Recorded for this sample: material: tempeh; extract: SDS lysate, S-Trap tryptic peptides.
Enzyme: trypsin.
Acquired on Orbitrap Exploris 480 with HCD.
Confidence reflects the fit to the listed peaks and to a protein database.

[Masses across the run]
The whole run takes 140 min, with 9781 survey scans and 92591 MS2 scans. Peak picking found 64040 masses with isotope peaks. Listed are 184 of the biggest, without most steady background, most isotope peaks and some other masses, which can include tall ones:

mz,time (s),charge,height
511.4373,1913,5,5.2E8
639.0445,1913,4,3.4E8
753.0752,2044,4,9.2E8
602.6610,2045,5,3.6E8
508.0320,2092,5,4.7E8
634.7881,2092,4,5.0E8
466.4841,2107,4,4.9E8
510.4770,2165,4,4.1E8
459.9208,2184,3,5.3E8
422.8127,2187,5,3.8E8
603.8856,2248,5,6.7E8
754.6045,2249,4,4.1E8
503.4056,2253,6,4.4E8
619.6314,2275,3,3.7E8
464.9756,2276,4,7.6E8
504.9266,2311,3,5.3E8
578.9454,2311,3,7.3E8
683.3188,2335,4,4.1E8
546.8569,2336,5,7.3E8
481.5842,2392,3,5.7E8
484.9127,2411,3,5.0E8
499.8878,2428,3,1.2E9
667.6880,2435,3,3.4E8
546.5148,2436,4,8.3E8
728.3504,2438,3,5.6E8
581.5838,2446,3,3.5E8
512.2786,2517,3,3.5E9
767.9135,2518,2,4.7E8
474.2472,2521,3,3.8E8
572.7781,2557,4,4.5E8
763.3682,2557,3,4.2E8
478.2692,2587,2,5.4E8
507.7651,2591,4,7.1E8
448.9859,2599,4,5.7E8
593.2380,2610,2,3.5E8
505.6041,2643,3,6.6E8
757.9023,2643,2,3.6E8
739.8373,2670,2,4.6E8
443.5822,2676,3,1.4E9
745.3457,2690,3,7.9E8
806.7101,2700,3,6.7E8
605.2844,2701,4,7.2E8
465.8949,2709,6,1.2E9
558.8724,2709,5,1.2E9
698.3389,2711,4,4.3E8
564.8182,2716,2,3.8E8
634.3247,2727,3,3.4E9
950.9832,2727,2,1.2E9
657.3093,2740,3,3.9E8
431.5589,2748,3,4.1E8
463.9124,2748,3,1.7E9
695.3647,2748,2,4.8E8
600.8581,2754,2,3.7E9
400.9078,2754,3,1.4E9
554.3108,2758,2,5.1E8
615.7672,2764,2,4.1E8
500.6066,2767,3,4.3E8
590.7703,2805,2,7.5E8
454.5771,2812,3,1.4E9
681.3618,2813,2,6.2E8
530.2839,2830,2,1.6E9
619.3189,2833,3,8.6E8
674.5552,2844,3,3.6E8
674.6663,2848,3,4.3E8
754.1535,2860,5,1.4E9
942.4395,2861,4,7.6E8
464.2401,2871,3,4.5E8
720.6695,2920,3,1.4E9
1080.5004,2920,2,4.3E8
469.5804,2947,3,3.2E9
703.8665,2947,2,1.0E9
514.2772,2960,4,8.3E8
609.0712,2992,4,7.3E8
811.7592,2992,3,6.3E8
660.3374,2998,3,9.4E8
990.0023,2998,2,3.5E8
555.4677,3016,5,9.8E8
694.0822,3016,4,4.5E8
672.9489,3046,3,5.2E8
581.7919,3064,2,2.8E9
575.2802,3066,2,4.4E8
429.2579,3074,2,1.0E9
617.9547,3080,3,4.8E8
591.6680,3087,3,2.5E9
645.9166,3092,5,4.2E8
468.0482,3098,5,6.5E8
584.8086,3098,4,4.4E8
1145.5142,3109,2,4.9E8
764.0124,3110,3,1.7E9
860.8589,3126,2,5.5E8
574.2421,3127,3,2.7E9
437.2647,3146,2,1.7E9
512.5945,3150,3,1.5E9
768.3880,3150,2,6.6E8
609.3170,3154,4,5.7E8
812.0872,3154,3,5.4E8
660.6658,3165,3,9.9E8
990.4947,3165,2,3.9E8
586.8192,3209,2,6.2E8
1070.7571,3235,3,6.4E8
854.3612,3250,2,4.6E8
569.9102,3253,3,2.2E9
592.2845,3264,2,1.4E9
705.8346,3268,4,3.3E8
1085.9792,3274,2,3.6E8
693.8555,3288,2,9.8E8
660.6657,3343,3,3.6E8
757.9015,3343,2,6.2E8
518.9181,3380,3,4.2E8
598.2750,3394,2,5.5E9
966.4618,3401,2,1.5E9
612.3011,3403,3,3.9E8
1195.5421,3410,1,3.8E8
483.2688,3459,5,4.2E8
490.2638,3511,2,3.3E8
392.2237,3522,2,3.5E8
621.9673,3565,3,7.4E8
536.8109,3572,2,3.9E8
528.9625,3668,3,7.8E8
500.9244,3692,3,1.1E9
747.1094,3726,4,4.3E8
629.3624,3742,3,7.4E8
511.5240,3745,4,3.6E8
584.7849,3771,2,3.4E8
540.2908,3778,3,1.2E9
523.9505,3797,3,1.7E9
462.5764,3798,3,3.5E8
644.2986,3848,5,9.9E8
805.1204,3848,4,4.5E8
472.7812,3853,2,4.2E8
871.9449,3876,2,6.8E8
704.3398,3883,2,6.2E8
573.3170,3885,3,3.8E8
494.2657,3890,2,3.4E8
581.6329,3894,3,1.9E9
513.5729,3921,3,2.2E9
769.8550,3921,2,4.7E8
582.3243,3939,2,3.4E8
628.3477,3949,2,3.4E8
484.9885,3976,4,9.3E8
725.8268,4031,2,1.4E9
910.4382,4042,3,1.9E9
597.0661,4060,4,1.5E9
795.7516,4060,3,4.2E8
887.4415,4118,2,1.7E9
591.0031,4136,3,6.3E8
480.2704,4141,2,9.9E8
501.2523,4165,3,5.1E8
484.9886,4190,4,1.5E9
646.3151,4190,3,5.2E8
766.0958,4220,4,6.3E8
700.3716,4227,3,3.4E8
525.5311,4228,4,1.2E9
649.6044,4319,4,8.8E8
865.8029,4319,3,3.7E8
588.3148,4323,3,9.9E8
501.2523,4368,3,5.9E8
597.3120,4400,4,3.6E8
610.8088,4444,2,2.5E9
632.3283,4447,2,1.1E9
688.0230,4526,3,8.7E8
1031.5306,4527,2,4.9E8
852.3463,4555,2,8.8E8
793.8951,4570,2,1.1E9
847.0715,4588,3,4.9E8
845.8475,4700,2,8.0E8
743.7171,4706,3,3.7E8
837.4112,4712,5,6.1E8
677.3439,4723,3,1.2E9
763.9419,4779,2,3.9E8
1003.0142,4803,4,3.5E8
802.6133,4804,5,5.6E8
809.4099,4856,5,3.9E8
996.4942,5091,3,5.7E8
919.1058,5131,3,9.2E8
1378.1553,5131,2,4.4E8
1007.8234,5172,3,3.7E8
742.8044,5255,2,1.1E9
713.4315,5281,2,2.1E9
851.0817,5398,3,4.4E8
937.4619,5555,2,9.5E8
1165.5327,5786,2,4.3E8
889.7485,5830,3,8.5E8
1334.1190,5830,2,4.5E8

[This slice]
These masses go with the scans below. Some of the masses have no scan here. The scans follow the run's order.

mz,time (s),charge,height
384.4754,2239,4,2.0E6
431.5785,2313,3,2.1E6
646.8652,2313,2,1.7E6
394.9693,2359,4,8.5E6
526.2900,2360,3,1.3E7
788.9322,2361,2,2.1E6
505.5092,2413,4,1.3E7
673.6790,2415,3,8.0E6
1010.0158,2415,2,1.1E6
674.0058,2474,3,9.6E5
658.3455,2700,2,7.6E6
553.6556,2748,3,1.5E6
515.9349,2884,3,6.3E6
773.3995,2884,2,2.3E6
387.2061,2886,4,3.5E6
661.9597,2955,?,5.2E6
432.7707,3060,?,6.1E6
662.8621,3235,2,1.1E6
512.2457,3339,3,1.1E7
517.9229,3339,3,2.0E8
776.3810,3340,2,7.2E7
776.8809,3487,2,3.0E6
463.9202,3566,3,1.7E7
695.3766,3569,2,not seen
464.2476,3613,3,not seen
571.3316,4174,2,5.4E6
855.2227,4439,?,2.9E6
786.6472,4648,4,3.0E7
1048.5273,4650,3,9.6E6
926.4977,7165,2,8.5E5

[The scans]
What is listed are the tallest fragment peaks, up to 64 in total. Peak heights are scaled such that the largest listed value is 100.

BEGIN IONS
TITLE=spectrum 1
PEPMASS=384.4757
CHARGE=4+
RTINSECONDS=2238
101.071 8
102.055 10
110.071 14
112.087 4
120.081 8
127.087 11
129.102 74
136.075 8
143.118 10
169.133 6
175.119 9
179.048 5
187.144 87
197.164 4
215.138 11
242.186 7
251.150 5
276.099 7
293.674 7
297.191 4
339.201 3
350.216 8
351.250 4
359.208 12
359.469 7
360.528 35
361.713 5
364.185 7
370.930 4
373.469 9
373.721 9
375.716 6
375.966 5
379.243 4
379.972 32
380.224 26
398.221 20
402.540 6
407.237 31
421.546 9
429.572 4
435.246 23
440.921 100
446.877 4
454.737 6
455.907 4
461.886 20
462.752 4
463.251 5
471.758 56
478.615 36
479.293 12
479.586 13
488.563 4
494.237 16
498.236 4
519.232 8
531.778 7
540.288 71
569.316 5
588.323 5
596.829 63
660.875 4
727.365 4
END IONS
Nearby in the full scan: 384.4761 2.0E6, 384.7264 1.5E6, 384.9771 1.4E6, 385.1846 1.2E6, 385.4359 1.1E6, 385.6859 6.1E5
Top hit: TLKLHENIARPSR (confidence 99%)
Fragment assignments:
102.055	imm. E
110.071	imm. H
112.087	imm. R-NH3
175.119	y1
187.144	a2
215.138	b2
242.186	internal LK
251.150	internal LH
293.674	y5 2+
297.191	b5 2+
350.216	y6 2+
360.528	y9 3+
361.713	b6 2+
379.243	internal KLH
379.972	precursor-H2O 4+
380.224	precursor-H2O 4+ isotope
398.221	y10 3+
407.237	y7 2+
440.921	y11 3+
462.752	y8-H2O 2+
463.251	y8-H2O 2+ isotope
471.758	y8 2+
478.615	y12 3+
494.237	internal LHEN
531.778	y9-NH3 2+
540.288	y9 2+
569.316	y5-NH3
596.829	y10 2+
660.875	y11 2+

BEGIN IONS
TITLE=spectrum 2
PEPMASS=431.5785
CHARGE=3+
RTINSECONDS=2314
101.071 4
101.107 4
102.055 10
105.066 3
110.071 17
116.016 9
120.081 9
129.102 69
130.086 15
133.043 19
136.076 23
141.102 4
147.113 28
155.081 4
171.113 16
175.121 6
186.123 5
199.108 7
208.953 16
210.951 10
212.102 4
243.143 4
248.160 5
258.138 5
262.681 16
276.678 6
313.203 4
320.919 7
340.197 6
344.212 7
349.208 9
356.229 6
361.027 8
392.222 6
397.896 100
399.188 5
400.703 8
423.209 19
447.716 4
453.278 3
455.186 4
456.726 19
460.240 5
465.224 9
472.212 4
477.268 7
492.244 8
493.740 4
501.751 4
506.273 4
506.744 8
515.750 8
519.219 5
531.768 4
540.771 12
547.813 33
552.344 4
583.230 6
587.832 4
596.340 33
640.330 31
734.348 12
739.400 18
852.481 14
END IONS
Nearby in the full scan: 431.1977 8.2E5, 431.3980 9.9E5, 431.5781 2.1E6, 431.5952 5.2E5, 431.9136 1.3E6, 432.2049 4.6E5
Top hit: TPGGKLVYQTTK (confidence 99%)
Fragment assignments:
101.071	imm. Q
101.107	imm. K
129.102	y1-H2O
130.086	y1-NH3
136.076	imm. Y
147.113	y1
171.113	a2
199.108	b2
212.102	internal PGG
243.143	internal GGK
248.160	y2
340.197	internal PGGK
349.208	y3
356.229	internal GGKL
397.896	y11 3+
460.240	y4-NH3
477.268	y4
492.244	internal VYQT
547.813	y10 2+
587.832	y11-NH3 2+
596.340	y11 2+
640.330	y5
739.400	y6
852.481	y7

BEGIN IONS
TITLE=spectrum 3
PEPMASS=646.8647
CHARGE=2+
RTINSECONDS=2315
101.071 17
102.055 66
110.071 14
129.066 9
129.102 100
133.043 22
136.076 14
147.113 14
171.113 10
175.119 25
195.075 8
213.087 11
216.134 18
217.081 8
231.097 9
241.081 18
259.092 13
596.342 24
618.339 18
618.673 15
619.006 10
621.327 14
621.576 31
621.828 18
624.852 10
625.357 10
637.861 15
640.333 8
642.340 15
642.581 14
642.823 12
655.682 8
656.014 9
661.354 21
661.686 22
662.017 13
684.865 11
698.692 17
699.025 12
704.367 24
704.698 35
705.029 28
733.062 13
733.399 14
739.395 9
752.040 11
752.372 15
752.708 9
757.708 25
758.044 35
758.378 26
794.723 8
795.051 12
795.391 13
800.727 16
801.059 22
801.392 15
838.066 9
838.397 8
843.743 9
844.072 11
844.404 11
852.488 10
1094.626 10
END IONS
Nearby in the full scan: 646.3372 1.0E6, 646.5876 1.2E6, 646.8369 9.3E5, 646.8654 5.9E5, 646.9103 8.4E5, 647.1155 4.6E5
The same neutral mass as scan 2, in a different charge state and at about the same time. Recurring here: scan 2's y1, y5, y6, y7 and y11 2+.
Top hit: TPGGKLVYQTTK (confidence 90%)
Fragment assignments:
101.071	imm. Q
129.102	y1-H2O
136.076	imm. Y
147.113	y1
171.113	a2
596.342	y11 2+
637.861	precursor-H2O 2+
640.333	y5
739.395	y6
852.488	y7
1094.626	y10

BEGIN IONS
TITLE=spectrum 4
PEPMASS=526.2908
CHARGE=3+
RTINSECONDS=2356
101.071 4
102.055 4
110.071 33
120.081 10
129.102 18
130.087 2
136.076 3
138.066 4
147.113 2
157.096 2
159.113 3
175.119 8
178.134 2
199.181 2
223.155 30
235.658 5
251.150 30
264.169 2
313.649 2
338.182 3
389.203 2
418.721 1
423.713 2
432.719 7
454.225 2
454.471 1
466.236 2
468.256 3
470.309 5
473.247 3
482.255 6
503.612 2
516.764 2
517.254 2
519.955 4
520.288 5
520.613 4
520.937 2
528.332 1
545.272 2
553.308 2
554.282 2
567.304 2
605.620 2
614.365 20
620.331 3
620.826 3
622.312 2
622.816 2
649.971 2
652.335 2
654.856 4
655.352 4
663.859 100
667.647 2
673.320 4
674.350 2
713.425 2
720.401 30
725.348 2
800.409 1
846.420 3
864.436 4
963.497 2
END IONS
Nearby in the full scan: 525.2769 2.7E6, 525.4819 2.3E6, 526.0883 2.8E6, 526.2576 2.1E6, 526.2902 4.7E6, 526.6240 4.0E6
Top hit: HLPRGESSVSGPVVR (confidence 99%)
Fragment assignments:
102.055	imm. E
110.071	imm. H
175.119	y1
223.155	a2
235.658	y4 2+
251.150	b2
264.169	y5 2+
389.203	b7 2+
423.713	b8-H2O 2+
432.719	b8 2+
470.309	y4
473.247	b9-H2O 2+
482.255	b9 2+
516.764	b10-H2O 2+
517.254	b10-NH3 2+
520.288	precursor-H2O 3+
520.613	precursor-NH3 3+
545.272	b11-H2O 2+
554.282	b11 2+
614.365	y6
652.335	b13 2+
654.856	y13-H2O 2+
655.352	y13-NH3 2+
663.859	y13 2+
713.425	y7
720.401	y14 2+
846.420	b8-H2O
864.436	b8
963.497	b9

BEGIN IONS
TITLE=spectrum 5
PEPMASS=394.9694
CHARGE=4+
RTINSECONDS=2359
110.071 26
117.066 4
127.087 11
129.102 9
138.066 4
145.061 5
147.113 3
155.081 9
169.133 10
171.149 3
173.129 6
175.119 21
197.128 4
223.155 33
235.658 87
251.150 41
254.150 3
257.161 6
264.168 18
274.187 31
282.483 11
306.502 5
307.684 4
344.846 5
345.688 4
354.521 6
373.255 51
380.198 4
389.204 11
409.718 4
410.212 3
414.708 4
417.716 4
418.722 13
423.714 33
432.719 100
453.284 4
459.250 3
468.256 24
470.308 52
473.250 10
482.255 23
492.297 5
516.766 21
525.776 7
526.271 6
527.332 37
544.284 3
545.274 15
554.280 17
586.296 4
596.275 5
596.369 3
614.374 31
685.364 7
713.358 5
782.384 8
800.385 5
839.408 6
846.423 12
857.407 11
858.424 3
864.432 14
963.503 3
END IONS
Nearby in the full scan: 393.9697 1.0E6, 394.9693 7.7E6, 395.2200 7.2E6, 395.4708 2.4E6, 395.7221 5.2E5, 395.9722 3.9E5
The same neutral mass as scan 4, in a different charge state and at about the same time. Shared peaks include scan 4's b8 2+, b9, b9 2+, b11 2+, y1, y4, y4 2+ and y5 2+.
Top hit: HLPRGESSVSGPVVR (confidence 99%)
Fragment assignments:
110.071	imm. H
117.066	internal SG-CO
127.087	internal GP-CO
145.061	internal SG
155.081	internal GP
169.133	internal PV-CO
175.119	y1
197.128	internal PV
223.155	a2
235.658	y4 2+
251.150	b2
254.150	internal GPV
257.161	y2-NH3
264.168	y5 2+
274.187	y2
307.684	y6 2+
345.688	b6 2+
373.255	y3
380.198	b7-H2O 2+
389.204	b7 2+
423.714	b8-H2O 2+
432.719	b8 2+
453.284	y4-NH3
468.256	b14 3+
470.308	y4
473.250	b9-H2O 2+
482.255	b9 2+
516.766	b10-H2O 2+
527.332	y5
545.274	b11-H2O 2+
554.280	b11 2+
846.423	b8-H2O
864.432	b8
963.503	b9

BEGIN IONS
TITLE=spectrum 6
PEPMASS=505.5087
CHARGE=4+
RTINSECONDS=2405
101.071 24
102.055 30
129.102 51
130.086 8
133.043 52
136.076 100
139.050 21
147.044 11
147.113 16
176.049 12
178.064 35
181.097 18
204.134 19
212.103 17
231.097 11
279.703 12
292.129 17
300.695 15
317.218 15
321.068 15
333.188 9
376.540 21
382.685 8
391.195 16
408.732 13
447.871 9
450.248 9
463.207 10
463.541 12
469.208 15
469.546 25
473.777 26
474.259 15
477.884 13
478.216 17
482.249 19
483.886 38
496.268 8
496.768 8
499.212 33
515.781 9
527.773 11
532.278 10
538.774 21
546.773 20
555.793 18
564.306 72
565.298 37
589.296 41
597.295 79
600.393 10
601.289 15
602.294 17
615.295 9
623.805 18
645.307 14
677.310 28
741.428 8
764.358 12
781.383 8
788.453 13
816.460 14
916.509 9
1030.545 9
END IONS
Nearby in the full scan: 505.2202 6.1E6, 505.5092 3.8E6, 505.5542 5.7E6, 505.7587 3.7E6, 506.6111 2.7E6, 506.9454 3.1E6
Top hit: YQTKGDAQPNQDDLKIGK (confidence 99%)
Fragment assignments:
101.071	imm. Q
129.102	y1-H2O
130.086	y1-NH3
136.076	imm. Y
147.113	y1
204.134	y2
279.703	y5 2+
292.129	b2
317.218	y3
376.540	y10 3+
382.685	b7 2+
450.248	y8-NH3 2+
515.781	y9 2+
555.793	y10-NH3 2+
564.306	y10 2+
764.358	b7
788.453	y7
916.509	y8
1030.545	y9

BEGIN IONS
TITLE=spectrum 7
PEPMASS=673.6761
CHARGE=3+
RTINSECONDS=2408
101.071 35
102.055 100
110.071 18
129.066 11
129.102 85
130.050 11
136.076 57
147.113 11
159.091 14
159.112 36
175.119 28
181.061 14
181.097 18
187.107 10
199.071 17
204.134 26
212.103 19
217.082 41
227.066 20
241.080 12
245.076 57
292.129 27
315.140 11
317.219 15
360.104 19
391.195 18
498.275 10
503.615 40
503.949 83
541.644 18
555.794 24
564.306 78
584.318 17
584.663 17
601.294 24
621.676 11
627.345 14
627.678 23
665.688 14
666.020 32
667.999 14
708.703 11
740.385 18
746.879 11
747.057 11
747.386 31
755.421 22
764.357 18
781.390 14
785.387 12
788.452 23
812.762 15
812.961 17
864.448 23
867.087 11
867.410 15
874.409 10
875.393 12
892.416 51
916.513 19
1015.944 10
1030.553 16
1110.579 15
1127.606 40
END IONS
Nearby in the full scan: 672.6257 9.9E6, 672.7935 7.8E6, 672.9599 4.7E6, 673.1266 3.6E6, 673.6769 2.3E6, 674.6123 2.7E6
Same neutral mass as scan 6, at another charge and at about the same time. Recurring here: that scan's b7, y1, y2, y3, y7, y8, y9 and y10 2+.
Top hit: YQTKGDAQPNQDDLKIGK (confidence 99%)
Fragment assignments:
101.071	imm. Q
129.102	y1-H2O
136.076	imm. Y
147.113	y1
159.112	y3 2+
187.107	y2-NH3
204.134	y2
292.129	b2
317.219	y3
555.794	y10-NH3 2+
564.306	y10 2+
667.999	precursor-NH3 3+
764.357	b7
788.452	y7
864.448	y16 2+
874.409	b8-H2O
875.393	b8-NH3
892.416	b8
916.513	y8
1030.553	y9
1110.579	y10-NH3
1127.606	y10

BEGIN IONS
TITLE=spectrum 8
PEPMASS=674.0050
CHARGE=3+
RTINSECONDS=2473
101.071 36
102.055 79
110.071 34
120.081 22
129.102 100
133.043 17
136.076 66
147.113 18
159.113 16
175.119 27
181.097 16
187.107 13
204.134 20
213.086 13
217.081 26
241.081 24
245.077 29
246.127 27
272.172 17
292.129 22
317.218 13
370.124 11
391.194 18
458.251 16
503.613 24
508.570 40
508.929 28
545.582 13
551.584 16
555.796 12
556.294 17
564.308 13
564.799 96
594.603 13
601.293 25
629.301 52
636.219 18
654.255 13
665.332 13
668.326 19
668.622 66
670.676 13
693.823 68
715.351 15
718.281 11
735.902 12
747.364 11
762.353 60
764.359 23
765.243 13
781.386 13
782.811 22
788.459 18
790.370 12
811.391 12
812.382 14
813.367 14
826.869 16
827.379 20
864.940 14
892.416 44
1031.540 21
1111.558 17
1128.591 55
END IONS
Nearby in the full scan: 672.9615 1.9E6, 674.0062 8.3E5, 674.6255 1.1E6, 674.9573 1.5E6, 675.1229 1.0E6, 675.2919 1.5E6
Compared with scan 7, the neutral mass is about 0.99 Da heavier. Shared peaks include that scan's b2, b7, b8, y1, y2, y3, y3 2+ and y7. Shifted by that mass, divided by the ion's charge: that scan's y9 to 1031.540, y10 to 1128.591, y10 2+ to 564.799, y16 2+ to 864.940.
Top hit: YQTKGDAQPNQ(+0.98)DDLKIGK (confidence 50%); alternatively YQTKGDAQPN(+0.98)QDDLKIGK (confidence 35%)
The fragments leave the site open.
Fragment assignments for the leading candidate:
101.071	imm. Q
129.102	y1-H2O
136.076	imm. Y
147.113	y1
159.113	y3 2+
187.107	y2-NH3
204.134	y2
292.129	b2
317.218	y3
555.796	y10-H2O 2+
556.294	y10-H2O 2+ isotope
564.799	y10 2+
668.326	precursor-NH3 3+
764.359	b7
788.459	y7
864.940	y16 2+
892.416	b8
1031.540	y9
1111.558	y10-NH3
1128.591	y10

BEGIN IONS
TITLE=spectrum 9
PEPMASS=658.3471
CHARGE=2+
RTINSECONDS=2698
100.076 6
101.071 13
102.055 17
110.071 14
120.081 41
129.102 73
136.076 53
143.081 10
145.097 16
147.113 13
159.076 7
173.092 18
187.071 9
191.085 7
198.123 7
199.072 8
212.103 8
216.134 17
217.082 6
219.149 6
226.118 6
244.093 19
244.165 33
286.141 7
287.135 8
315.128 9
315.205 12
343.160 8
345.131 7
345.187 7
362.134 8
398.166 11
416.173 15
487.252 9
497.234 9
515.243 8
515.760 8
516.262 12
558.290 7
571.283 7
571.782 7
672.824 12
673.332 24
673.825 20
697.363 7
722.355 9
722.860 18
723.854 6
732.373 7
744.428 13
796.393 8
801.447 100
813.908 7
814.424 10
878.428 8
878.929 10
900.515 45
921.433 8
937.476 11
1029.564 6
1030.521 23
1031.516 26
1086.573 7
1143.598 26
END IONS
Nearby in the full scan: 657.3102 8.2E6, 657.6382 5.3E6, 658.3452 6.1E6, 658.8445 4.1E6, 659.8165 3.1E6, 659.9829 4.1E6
Top hit: VTGGEAGAASSLAPK (confidence 40%)
Fragment assignments:
102.055	imm. E
129.102	y1-H2O
147.113	y1
244.165	y2
315.205	y3
487.252	a6
497.234	b6-H2O
515.243	b6
558.290	y13 2+
744.428	y8
801.447	y9

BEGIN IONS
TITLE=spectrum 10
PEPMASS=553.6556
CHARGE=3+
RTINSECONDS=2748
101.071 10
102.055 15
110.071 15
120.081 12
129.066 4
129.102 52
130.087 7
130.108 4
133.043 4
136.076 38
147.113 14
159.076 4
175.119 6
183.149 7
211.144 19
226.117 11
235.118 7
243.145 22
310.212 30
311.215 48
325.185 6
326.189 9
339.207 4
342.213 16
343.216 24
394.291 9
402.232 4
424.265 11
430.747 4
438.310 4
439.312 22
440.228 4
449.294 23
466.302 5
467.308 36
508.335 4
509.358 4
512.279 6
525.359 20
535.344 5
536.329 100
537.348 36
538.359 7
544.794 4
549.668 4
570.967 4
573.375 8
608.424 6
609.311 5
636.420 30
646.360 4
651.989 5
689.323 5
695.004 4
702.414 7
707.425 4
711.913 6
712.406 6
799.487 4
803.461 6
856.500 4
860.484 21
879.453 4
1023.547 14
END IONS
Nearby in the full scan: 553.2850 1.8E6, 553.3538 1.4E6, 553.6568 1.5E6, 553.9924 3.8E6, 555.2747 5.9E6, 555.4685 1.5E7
Top hit: RGPLIVYGTEGAKAVK (confidence 99%)
Fragment assignments:
102.055	imm. E
129.102	y1-H2O
130.087	y1-NH3
136.076	imm. Y
147.113	y1
402.232	y8 2+
424.265	b4
430.747	y9 2+
509.358	a5
512.279	y10 2+
537.348	b5
573.375	y6
608.424	a6
636.420	b6
702.414	y7
799.487	b7
803.461	y8
856.500	b8
860.484	y9
1023.547	y10

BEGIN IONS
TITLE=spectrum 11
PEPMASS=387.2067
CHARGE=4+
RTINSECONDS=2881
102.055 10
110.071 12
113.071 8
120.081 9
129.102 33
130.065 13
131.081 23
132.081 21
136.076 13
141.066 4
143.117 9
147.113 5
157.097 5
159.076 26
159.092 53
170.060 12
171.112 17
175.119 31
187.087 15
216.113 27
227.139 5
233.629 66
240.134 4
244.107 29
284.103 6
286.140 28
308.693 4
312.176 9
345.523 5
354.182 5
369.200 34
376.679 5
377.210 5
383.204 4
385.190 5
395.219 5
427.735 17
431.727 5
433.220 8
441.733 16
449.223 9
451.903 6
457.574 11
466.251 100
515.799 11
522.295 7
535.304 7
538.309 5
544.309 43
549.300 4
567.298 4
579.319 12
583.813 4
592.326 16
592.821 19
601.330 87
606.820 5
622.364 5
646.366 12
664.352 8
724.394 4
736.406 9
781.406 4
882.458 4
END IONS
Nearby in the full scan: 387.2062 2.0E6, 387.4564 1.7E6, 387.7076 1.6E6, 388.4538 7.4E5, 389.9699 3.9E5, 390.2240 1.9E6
Top hit: TGWNGPRLPTPGHR (confidence 99%)
Fragment assignments:
110.071	imm. H
131.081	a2
141.066	b2-H2O
159.076	b2
159.092	imm. W
175.119	y1
216.113	internal GW-CO
233.629	y4 2+
244.107	internal GW
312.176	y2
369.200	y3
376.679	b7-NH3 2+
385.190	b7 2+
433.220	b8-NH3 2+
441.733	b8 2+
449.223	y4-NH3
466.251	y4
515.799	y9 2+
535.304	y10-H2O 2+
544.309	y10 2+
567.298	y5
592.326	y11-H2O 2+
592.821	y11-NH3 2+
601.330	y11 2+
664.352	y6
882.458	b8

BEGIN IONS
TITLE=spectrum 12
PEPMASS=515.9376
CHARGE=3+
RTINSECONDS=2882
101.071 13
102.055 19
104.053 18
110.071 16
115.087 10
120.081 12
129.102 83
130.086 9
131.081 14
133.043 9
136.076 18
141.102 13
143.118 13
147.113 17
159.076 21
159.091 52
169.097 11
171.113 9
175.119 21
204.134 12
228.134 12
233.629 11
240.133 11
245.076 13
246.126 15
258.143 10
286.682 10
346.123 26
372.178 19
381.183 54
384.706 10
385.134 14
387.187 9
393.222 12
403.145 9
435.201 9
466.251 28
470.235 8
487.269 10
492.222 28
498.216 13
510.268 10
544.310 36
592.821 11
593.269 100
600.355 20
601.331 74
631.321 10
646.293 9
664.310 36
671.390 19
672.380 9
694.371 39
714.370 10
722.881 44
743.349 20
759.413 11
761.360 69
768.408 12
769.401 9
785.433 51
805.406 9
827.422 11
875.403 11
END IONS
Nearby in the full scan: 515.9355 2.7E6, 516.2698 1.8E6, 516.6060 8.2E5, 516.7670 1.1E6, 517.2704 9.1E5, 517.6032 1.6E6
The same neutral mass as scan 11, in a different charge state and at about the same time. The peaks in common include that scan's b2, y1, y4, y4 2+, y10 2+ and y11 2+.
Top hit: TGWNGPRLPTPGHR (confidence 90%)
Fragment assignments:
110.071	imm. H
131.081	a2
159.076	b2
159.091	imm. W
175.119	y1
233.629	y4 2+
466.251	y4
510.268	precursor-NH3 3+
544.310	y10 2+
592.821	y11-NH3 2+
601.331	y11 2+
694.371	y12 2+
714.370	y13-NH3 2+
722.881	y13 2+

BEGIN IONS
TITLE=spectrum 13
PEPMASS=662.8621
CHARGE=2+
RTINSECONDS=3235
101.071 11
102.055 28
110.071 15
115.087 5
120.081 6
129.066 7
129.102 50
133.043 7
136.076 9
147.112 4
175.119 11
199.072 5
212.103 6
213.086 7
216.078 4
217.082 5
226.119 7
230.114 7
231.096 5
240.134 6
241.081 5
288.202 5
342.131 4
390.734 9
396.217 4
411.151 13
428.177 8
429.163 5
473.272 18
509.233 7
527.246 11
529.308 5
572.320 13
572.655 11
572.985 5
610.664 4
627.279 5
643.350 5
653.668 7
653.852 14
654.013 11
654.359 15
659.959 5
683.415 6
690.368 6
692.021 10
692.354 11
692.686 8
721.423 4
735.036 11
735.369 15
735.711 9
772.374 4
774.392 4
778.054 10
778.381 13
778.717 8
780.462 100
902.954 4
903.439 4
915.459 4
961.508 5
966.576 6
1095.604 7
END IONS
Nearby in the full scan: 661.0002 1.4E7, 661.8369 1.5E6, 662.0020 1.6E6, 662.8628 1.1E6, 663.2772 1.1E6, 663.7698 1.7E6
Top hit: QTESVPPIPSAAK (confidence 90%)
Fragment assignments:
101.071	a1
102.055	imm. E
129.102	y1-H2O
147.112	y1
212.103	b2-H2O
213.086	b2-NH3
230.114	b2
342.131	b3-NH3
390.734	y8 2+
428.177	b4-H2O
429.163	b4-NH3
473.272	y5
527.246	b5-H2O
653.852	precursor-H2O 2+
654.359	precursor-H2O 2+ isotope
683.415	y7
780.462	y8
1095.604	y11

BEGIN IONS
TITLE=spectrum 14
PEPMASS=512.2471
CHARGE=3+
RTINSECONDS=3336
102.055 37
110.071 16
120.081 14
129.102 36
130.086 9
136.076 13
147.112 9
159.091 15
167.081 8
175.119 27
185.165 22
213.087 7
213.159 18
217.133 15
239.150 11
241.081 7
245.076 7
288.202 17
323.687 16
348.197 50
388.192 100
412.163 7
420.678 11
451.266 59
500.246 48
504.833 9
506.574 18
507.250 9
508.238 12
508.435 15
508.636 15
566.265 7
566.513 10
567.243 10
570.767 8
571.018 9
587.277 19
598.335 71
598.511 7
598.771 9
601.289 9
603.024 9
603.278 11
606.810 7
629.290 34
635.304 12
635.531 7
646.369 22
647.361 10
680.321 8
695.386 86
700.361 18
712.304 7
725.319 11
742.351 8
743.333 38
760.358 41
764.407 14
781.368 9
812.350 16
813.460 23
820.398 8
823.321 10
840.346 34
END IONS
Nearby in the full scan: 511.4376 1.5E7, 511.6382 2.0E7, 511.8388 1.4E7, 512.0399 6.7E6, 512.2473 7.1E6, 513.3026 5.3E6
Top hit: VREDENN(-17.03)PFYLR (confidence 75%)
Fragment assignments:
102.055	imm. E
120.081	b2-NH3 2+
136.076	imm. Y
175.119	y1
239.150	b2-NH3
245.076	internal ED
288.202	y2
348.197	y5 2+
388.192	y6-NH3 2+
412.163	b7-NH3 2+
420.678	b7 2+
451.266	y3
500.246	b4
506.574	precursor-NH3 3+
567.243	y9-NH3 2+
598.335	y4
629.290	b5
695.386	y5
725.319	b6-H2O
743.333	b6
812.350	a7
823.321	b7-NH3
840.346	b7

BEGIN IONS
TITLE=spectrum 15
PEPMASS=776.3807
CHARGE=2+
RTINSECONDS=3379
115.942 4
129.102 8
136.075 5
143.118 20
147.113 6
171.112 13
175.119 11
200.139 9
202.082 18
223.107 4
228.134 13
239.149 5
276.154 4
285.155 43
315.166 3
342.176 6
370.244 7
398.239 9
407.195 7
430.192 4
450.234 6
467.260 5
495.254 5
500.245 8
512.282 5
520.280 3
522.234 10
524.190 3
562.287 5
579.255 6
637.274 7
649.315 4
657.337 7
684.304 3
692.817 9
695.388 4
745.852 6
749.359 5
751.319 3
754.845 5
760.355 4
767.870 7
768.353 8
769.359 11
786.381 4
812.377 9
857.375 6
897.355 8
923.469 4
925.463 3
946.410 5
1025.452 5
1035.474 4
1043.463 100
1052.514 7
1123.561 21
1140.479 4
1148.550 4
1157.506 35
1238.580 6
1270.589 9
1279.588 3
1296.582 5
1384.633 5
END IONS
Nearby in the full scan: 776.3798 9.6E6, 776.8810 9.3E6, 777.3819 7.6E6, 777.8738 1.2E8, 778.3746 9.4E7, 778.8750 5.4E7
Top hit: VREDENNPFYLR (confidence 90%)
Fragment assignments:
136.075	imm. Y
175.119	y1
239.149	b2-NH3
500.245	b4
695.388	y5
767.870	precursor-NH3 2+
857.375	b7
923.469	y7
1052.514	y8
1296.582	y10

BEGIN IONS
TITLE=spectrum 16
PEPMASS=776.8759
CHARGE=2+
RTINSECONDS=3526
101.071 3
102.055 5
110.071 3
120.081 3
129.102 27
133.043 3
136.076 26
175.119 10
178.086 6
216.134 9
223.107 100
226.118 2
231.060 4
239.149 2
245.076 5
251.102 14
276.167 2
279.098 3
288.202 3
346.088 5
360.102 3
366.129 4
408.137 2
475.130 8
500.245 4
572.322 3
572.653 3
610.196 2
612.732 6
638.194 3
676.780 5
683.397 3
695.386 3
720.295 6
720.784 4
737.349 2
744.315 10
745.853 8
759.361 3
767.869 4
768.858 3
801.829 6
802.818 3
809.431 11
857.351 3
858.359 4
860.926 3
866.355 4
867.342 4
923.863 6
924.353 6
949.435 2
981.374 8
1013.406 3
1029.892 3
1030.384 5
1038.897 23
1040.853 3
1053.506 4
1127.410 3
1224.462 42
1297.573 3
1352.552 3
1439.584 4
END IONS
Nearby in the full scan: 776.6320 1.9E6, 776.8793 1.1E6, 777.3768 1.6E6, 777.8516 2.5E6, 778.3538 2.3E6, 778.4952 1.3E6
Against scan 15, this peptide measures about 0.99 Da heavier. Recurring here: that scan's b4, y1 and y5. Shifted by that mass: scan 15's b7 to 858.359, y8 to 1053.506, y10 to 1297.573.
Top hit: VREDEN(+0.98)NPFYLR (confidence 70%)
Fragment assignments:
102.055	imm. E
120.081	imm. F
136.076	imm. Y
175.119	y1
239.149	b2-NH3
288.202	y2
500.245	b4
695.386	y5
744.315	b6
767.869	precursor-H2O 2+
809.431	y6
858.359	b7
1053.506	y8
1297.573	y10

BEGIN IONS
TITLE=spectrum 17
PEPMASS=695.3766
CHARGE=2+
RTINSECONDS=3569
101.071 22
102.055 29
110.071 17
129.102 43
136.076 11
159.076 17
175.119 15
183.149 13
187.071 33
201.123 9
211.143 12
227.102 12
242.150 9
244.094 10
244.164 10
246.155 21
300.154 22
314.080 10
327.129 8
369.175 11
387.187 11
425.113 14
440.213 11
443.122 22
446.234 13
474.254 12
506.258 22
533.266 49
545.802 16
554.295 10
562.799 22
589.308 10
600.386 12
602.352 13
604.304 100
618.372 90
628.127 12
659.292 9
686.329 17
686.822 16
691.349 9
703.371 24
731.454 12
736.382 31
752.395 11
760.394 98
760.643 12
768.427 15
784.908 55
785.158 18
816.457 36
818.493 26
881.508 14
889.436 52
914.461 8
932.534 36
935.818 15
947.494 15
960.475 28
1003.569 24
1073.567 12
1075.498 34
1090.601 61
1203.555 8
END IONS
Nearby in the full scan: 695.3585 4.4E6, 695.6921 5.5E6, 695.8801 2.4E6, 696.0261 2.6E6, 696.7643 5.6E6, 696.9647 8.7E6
Top hit: DAISANSIPAFRK (confidence 99%)
Fragment assignments:
129.102	y1-H2O
159.076	a2
187.071	b2
300.154	b3
369.175	b4-H2O
387.187	b4
440.213	b5-H2O
545.802	y10 2+
602.352	y11 2+
618.372	y5
659.292	b7
731.454	y6
818.493	y7
932.534	y8
1003.569	y9
1073.567	y10-NH3
1090.601	y10
Another precursor seems to contribute: LPADKAATLQDAEGVASAEAR (3+), giving y1 175.119, b2 211.143, y2 246.155, y4 446.234, y5 533.266, y6 604.304, y7 703.371, y8 760.394, b8 768.427, b9 881.508, y9 889.436, y10 960.475, y11 1075.498, y12 1203.555

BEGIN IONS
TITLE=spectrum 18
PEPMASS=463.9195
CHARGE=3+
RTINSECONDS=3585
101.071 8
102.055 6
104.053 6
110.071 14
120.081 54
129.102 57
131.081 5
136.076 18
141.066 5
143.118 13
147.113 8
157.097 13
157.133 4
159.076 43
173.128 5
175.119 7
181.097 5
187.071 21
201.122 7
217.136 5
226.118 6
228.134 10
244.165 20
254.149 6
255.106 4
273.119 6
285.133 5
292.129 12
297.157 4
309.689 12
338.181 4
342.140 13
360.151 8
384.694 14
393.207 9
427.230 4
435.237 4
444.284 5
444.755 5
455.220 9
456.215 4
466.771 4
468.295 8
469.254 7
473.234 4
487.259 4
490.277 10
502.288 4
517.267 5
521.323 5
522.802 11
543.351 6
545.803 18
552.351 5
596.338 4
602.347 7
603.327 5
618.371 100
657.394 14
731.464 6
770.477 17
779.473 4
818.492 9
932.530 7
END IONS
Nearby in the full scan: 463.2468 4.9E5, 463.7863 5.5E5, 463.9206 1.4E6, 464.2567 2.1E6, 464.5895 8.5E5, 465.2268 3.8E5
Same neutral mass as scan 17, in a different charge state and at about the same time. Shared peaks include that scan's b2, y5, y6, y7, y8, y10 2+ and y11 2+.
Top hit: DAISANSIPAFRK (confidence 99%)
Fragment assignments:
120.081	imm. F
129.102	y1-H2O
147.113	y1
159.076	a2
173.128	internal IS-CO
187.071	b2
201.122	internal IS
217.136	y3-NH3 2+
273.119	internal SAN
309.689	y5 2+
360.151	internal SANS
466.771	y8 2+
502.288	y9 2+
521.323	y4
545.803	y10 2+
602.347	y11 2+
618.371	y5
731.464	y6
818.492	y7
932.530	y8

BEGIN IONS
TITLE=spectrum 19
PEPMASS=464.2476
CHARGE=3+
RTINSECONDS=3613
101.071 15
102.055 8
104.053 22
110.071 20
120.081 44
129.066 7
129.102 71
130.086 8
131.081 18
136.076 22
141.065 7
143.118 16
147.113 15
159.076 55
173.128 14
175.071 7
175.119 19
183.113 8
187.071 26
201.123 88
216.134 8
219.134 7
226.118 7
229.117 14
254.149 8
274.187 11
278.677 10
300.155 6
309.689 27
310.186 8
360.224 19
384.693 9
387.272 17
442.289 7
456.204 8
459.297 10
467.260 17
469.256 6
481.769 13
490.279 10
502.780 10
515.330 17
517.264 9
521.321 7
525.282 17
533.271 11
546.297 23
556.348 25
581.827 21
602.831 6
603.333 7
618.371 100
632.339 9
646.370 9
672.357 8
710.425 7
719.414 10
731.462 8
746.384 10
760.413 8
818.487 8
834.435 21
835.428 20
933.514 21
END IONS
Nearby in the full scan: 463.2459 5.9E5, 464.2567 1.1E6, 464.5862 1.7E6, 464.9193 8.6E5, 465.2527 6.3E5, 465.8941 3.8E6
Relative to scan 17, the neutral mass is about 0.98 Da heavier. The peaks in common include that scan's b2, b3, y5, y6 and y7. Moved by the same mass, divided by the ion's charge: that scan's y8 to 933.514, y10 2+ to 546.297, y11 2+ to 602.831.
Top hit: DAISAN(+0.98)SIPAFRK (confidence 99%)
Fragment assignments:
120.081	imm. F
129.102	y1-H2O
130.086	y1-NH3
147.113	y1
159.076	a2
187.071	b2
300.155	b3
309.689	y5 2+
467.260	y8 2+
502.780	y9 2+
521.321	y4
546.297	y10 2+
602.831	y11 2+
603.333	y11 2+ isotope
618.371	y5
731.462	y6
818.487	y7
933.514	y8

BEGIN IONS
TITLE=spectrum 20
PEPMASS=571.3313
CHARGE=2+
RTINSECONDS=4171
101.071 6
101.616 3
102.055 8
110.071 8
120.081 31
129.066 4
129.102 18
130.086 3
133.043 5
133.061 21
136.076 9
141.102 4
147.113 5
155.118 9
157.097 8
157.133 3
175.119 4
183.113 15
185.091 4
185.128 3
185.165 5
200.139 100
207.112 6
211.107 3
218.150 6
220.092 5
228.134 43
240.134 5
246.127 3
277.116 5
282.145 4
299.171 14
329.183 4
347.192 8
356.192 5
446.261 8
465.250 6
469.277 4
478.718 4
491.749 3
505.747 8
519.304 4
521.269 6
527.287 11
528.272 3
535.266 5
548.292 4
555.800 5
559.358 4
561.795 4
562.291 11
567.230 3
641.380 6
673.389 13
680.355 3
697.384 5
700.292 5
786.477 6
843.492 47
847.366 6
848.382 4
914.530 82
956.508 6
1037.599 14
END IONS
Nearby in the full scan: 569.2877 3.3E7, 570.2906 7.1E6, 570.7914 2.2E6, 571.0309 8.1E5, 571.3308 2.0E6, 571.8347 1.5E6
Top hit: unknown

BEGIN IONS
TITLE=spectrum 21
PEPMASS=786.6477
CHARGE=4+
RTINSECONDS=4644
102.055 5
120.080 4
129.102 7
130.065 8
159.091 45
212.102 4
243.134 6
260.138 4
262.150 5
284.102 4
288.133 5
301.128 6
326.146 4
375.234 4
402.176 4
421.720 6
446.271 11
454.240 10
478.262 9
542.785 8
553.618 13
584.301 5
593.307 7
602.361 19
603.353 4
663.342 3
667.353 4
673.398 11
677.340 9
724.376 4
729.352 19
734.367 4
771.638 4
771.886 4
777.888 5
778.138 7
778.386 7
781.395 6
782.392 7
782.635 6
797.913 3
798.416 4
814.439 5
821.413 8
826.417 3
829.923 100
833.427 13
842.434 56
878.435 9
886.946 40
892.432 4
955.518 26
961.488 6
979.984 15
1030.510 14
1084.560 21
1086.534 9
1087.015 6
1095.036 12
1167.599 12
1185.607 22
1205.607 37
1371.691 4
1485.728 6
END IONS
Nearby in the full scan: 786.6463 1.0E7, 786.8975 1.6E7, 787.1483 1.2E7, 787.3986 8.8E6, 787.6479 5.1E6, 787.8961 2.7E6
Top hit: RIESEGGLIETWNPNNKPFQC(+57.02)AGVALSR (confidence 99%)
Fragment assignments:
102.055	imm. E
120.080	imm. F
159.091	imm. W
212.102	internal NP
243.134	internal IE
260.138	internal TW-CO
262.150	y2
288.133	internal TW
301.128	internal WN
326.146	internal NPN
375.234	y3
402.176	internal TWN
421.720	b8 2+
446.271	y4
454.240	internal PNNK
478.262	b9 2+
542.785	b10 2+
553.618	y15 3+
584.301	b11-H2O 2+
593.307	b11 2+
602.361	y6
667.353	y12 2+
673.398	y7
677.340	b12-H2O 2+
724.376	y13 2+
729.352	b7
734.367	b13-H2O 2+
781.395	y14 2+
782.392	precursor-NH3 4+
814.439	a8
821.413	y15-NH3 2+
829.923	y15 2+
833.427	y8
842.434	b8
878.435	y16-NH3 2+
886.946	y16 2+
955.518	b9
961.488	y9
979.984	y17 2+
1030.510	y18 2+
1084.560	b10
1095.036	y19 2+
1167.599	b11-H2O
1185.607	b11
1205.607	y11
1371.691	b12
1485.728	b13

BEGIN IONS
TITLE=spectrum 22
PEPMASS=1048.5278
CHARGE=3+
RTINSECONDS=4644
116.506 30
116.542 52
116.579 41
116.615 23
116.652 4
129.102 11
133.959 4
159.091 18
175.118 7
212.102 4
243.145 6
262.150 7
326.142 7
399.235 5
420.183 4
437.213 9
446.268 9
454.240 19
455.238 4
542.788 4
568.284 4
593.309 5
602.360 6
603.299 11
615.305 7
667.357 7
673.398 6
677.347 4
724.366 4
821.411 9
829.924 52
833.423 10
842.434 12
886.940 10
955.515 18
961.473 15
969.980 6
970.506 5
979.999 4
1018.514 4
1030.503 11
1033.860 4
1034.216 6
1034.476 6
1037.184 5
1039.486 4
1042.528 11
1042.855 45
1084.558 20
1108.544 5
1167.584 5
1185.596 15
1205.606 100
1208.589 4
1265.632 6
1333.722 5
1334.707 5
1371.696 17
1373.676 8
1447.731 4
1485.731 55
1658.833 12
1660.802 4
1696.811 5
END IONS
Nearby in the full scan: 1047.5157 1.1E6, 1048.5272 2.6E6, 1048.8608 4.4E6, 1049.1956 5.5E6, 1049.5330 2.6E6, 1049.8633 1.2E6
The same neutral mass as scan 21, at another charge and at about the same time. The peaks in common include scan 21's y9, y11, y12 2+, y13 2+, y15 2+, y16 2+, y17 2+ and y18 2+.
Top hit: RIESEGGLIETWNPNNKPFQC(+57.02)AGVALSR (confidence 99%)
Fragment assignments:
159.091	imm. W
175.118	y1
212.102	internal NP
243.145	internal NK
262.150	y2
326.142	internal NPN
399.235	b3
446.268	y4
454.240	internal PNNK
542.788	b10 2+
593.309	b11 2+
602.360	y6
603.299	y11 2+
615.305	b5
667.357	y12 2+
673.398	y7
677.347	b12-H2O 2+
724.366	y13 2+
821.411	y15-NH3 2+
829.924	y15 2+
833.423	y8
842.434	b8
886.940	y16 2+
955.515	b9
961.473	y9
969.980	b17 2+
979.999	y17 2+
1018.514	b18 2+
1030.503	y18 2+
1042.528	precursor-H2O 3+
1042.855	precursor-NH3 3+
1084.558	b10
1108.544	y10
1167.584	b11-H2O
1185.596	b11
1205.606	y11
1333.722	y12
1371.696	b12
1447.731	y13
1485.731	b13
1658.833	y15
1696.811	b15

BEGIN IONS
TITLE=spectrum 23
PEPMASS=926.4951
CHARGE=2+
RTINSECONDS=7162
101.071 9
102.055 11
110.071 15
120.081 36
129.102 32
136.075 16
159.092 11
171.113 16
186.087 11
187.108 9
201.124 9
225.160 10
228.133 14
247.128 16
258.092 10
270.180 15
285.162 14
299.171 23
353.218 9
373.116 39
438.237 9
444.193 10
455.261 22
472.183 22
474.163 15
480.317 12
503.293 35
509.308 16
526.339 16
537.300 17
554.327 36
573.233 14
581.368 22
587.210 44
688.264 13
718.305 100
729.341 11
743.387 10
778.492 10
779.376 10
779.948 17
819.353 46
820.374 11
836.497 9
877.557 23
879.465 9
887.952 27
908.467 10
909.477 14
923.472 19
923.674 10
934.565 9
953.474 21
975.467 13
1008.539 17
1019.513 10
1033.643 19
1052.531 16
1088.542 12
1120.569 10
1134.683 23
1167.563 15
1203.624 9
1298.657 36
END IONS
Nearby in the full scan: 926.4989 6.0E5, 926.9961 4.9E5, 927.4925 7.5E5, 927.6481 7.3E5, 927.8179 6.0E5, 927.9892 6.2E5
Top hit: GLVGQVPLLGVTPC(+57.02)DVDL (confidence 99%)
Fragment assignments:
101.071	imm. Q
171.113	b2
247.128	y2
270.180	b3
373.116	internal PC(+57.02)D
438.237	b5-NH3
455.261	b5
472.183	internal PC(+57.02)DV
474.163	internal TPC(+57.02)D
480.317	internal PLLGV
537.300	b6-NH3
554.327	b6
581.368	internal PLLGVT
587.210	internal PC(+57.02)DVD
718.305	y6
819.353	y7
877.557	b9
934.565	b10
1033.643	b11
1134.683	b12
1298.657	y12

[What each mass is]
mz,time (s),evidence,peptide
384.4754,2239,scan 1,TLKLHENIARPSR
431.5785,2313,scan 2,TPGGKLVYQTTK
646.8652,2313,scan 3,TPGGKLVYQTTK
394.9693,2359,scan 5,HLPRGESSVSGPVVR
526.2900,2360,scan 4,HLPRGESSVSGPVVR
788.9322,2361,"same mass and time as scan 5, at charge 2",HLPRGESSVSGPVVR
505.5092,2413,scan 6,YQTKGDAQPNQDDLKIGK
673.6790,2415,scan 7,YQTKGDAQPNQDDLKIGK
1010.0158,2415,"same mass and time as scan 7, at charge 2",YQTKGDAQPNQDDLKIGK
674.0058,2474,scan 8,YQTKGDAQPNQ(+0.98)DDLKIGK (site uncertain)
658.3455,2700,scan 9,VTGGEAGAASSLAPK (only a guess)
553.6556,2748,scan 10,RGPLIVYGTEGAKAVK
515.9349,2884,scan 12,TGWNGPRLPTPGHR
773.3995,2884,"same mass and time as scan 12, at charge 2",TGWNGPRLPTPGHR
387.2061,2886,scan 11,TGWNGPRLPTPGHR
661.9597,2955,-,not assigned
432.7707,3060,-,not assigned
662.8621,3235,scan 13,QTESVPPIPSAAK
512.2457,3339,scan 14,VREDENN(-17.03)PFYLR (uncertain)
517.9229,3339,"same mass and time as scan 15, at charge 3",VREDENNPFYLR
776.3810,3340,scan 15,VREDENNPFYLR
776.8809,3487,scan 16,VREDEN(+0.98)NPFYLR (uncertain)
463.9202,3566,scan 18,DAISANSIPAFRK
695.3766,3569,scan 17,DAISANSIPAFRK
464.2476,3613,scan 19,DAISAN(+0.98)SIPAFRK
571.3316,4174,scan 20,not assigned
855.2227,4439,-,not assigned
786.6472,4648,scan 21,RIESEGGLIETWNPNNKPFQC(+57.02)AGVALSR
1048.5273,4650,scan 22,RIESEGGLIETWNPNNKPFQC(+57.02)AGVALSR
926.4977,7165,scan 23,GLVGQVPLLGVTPC(+57.02)DVDL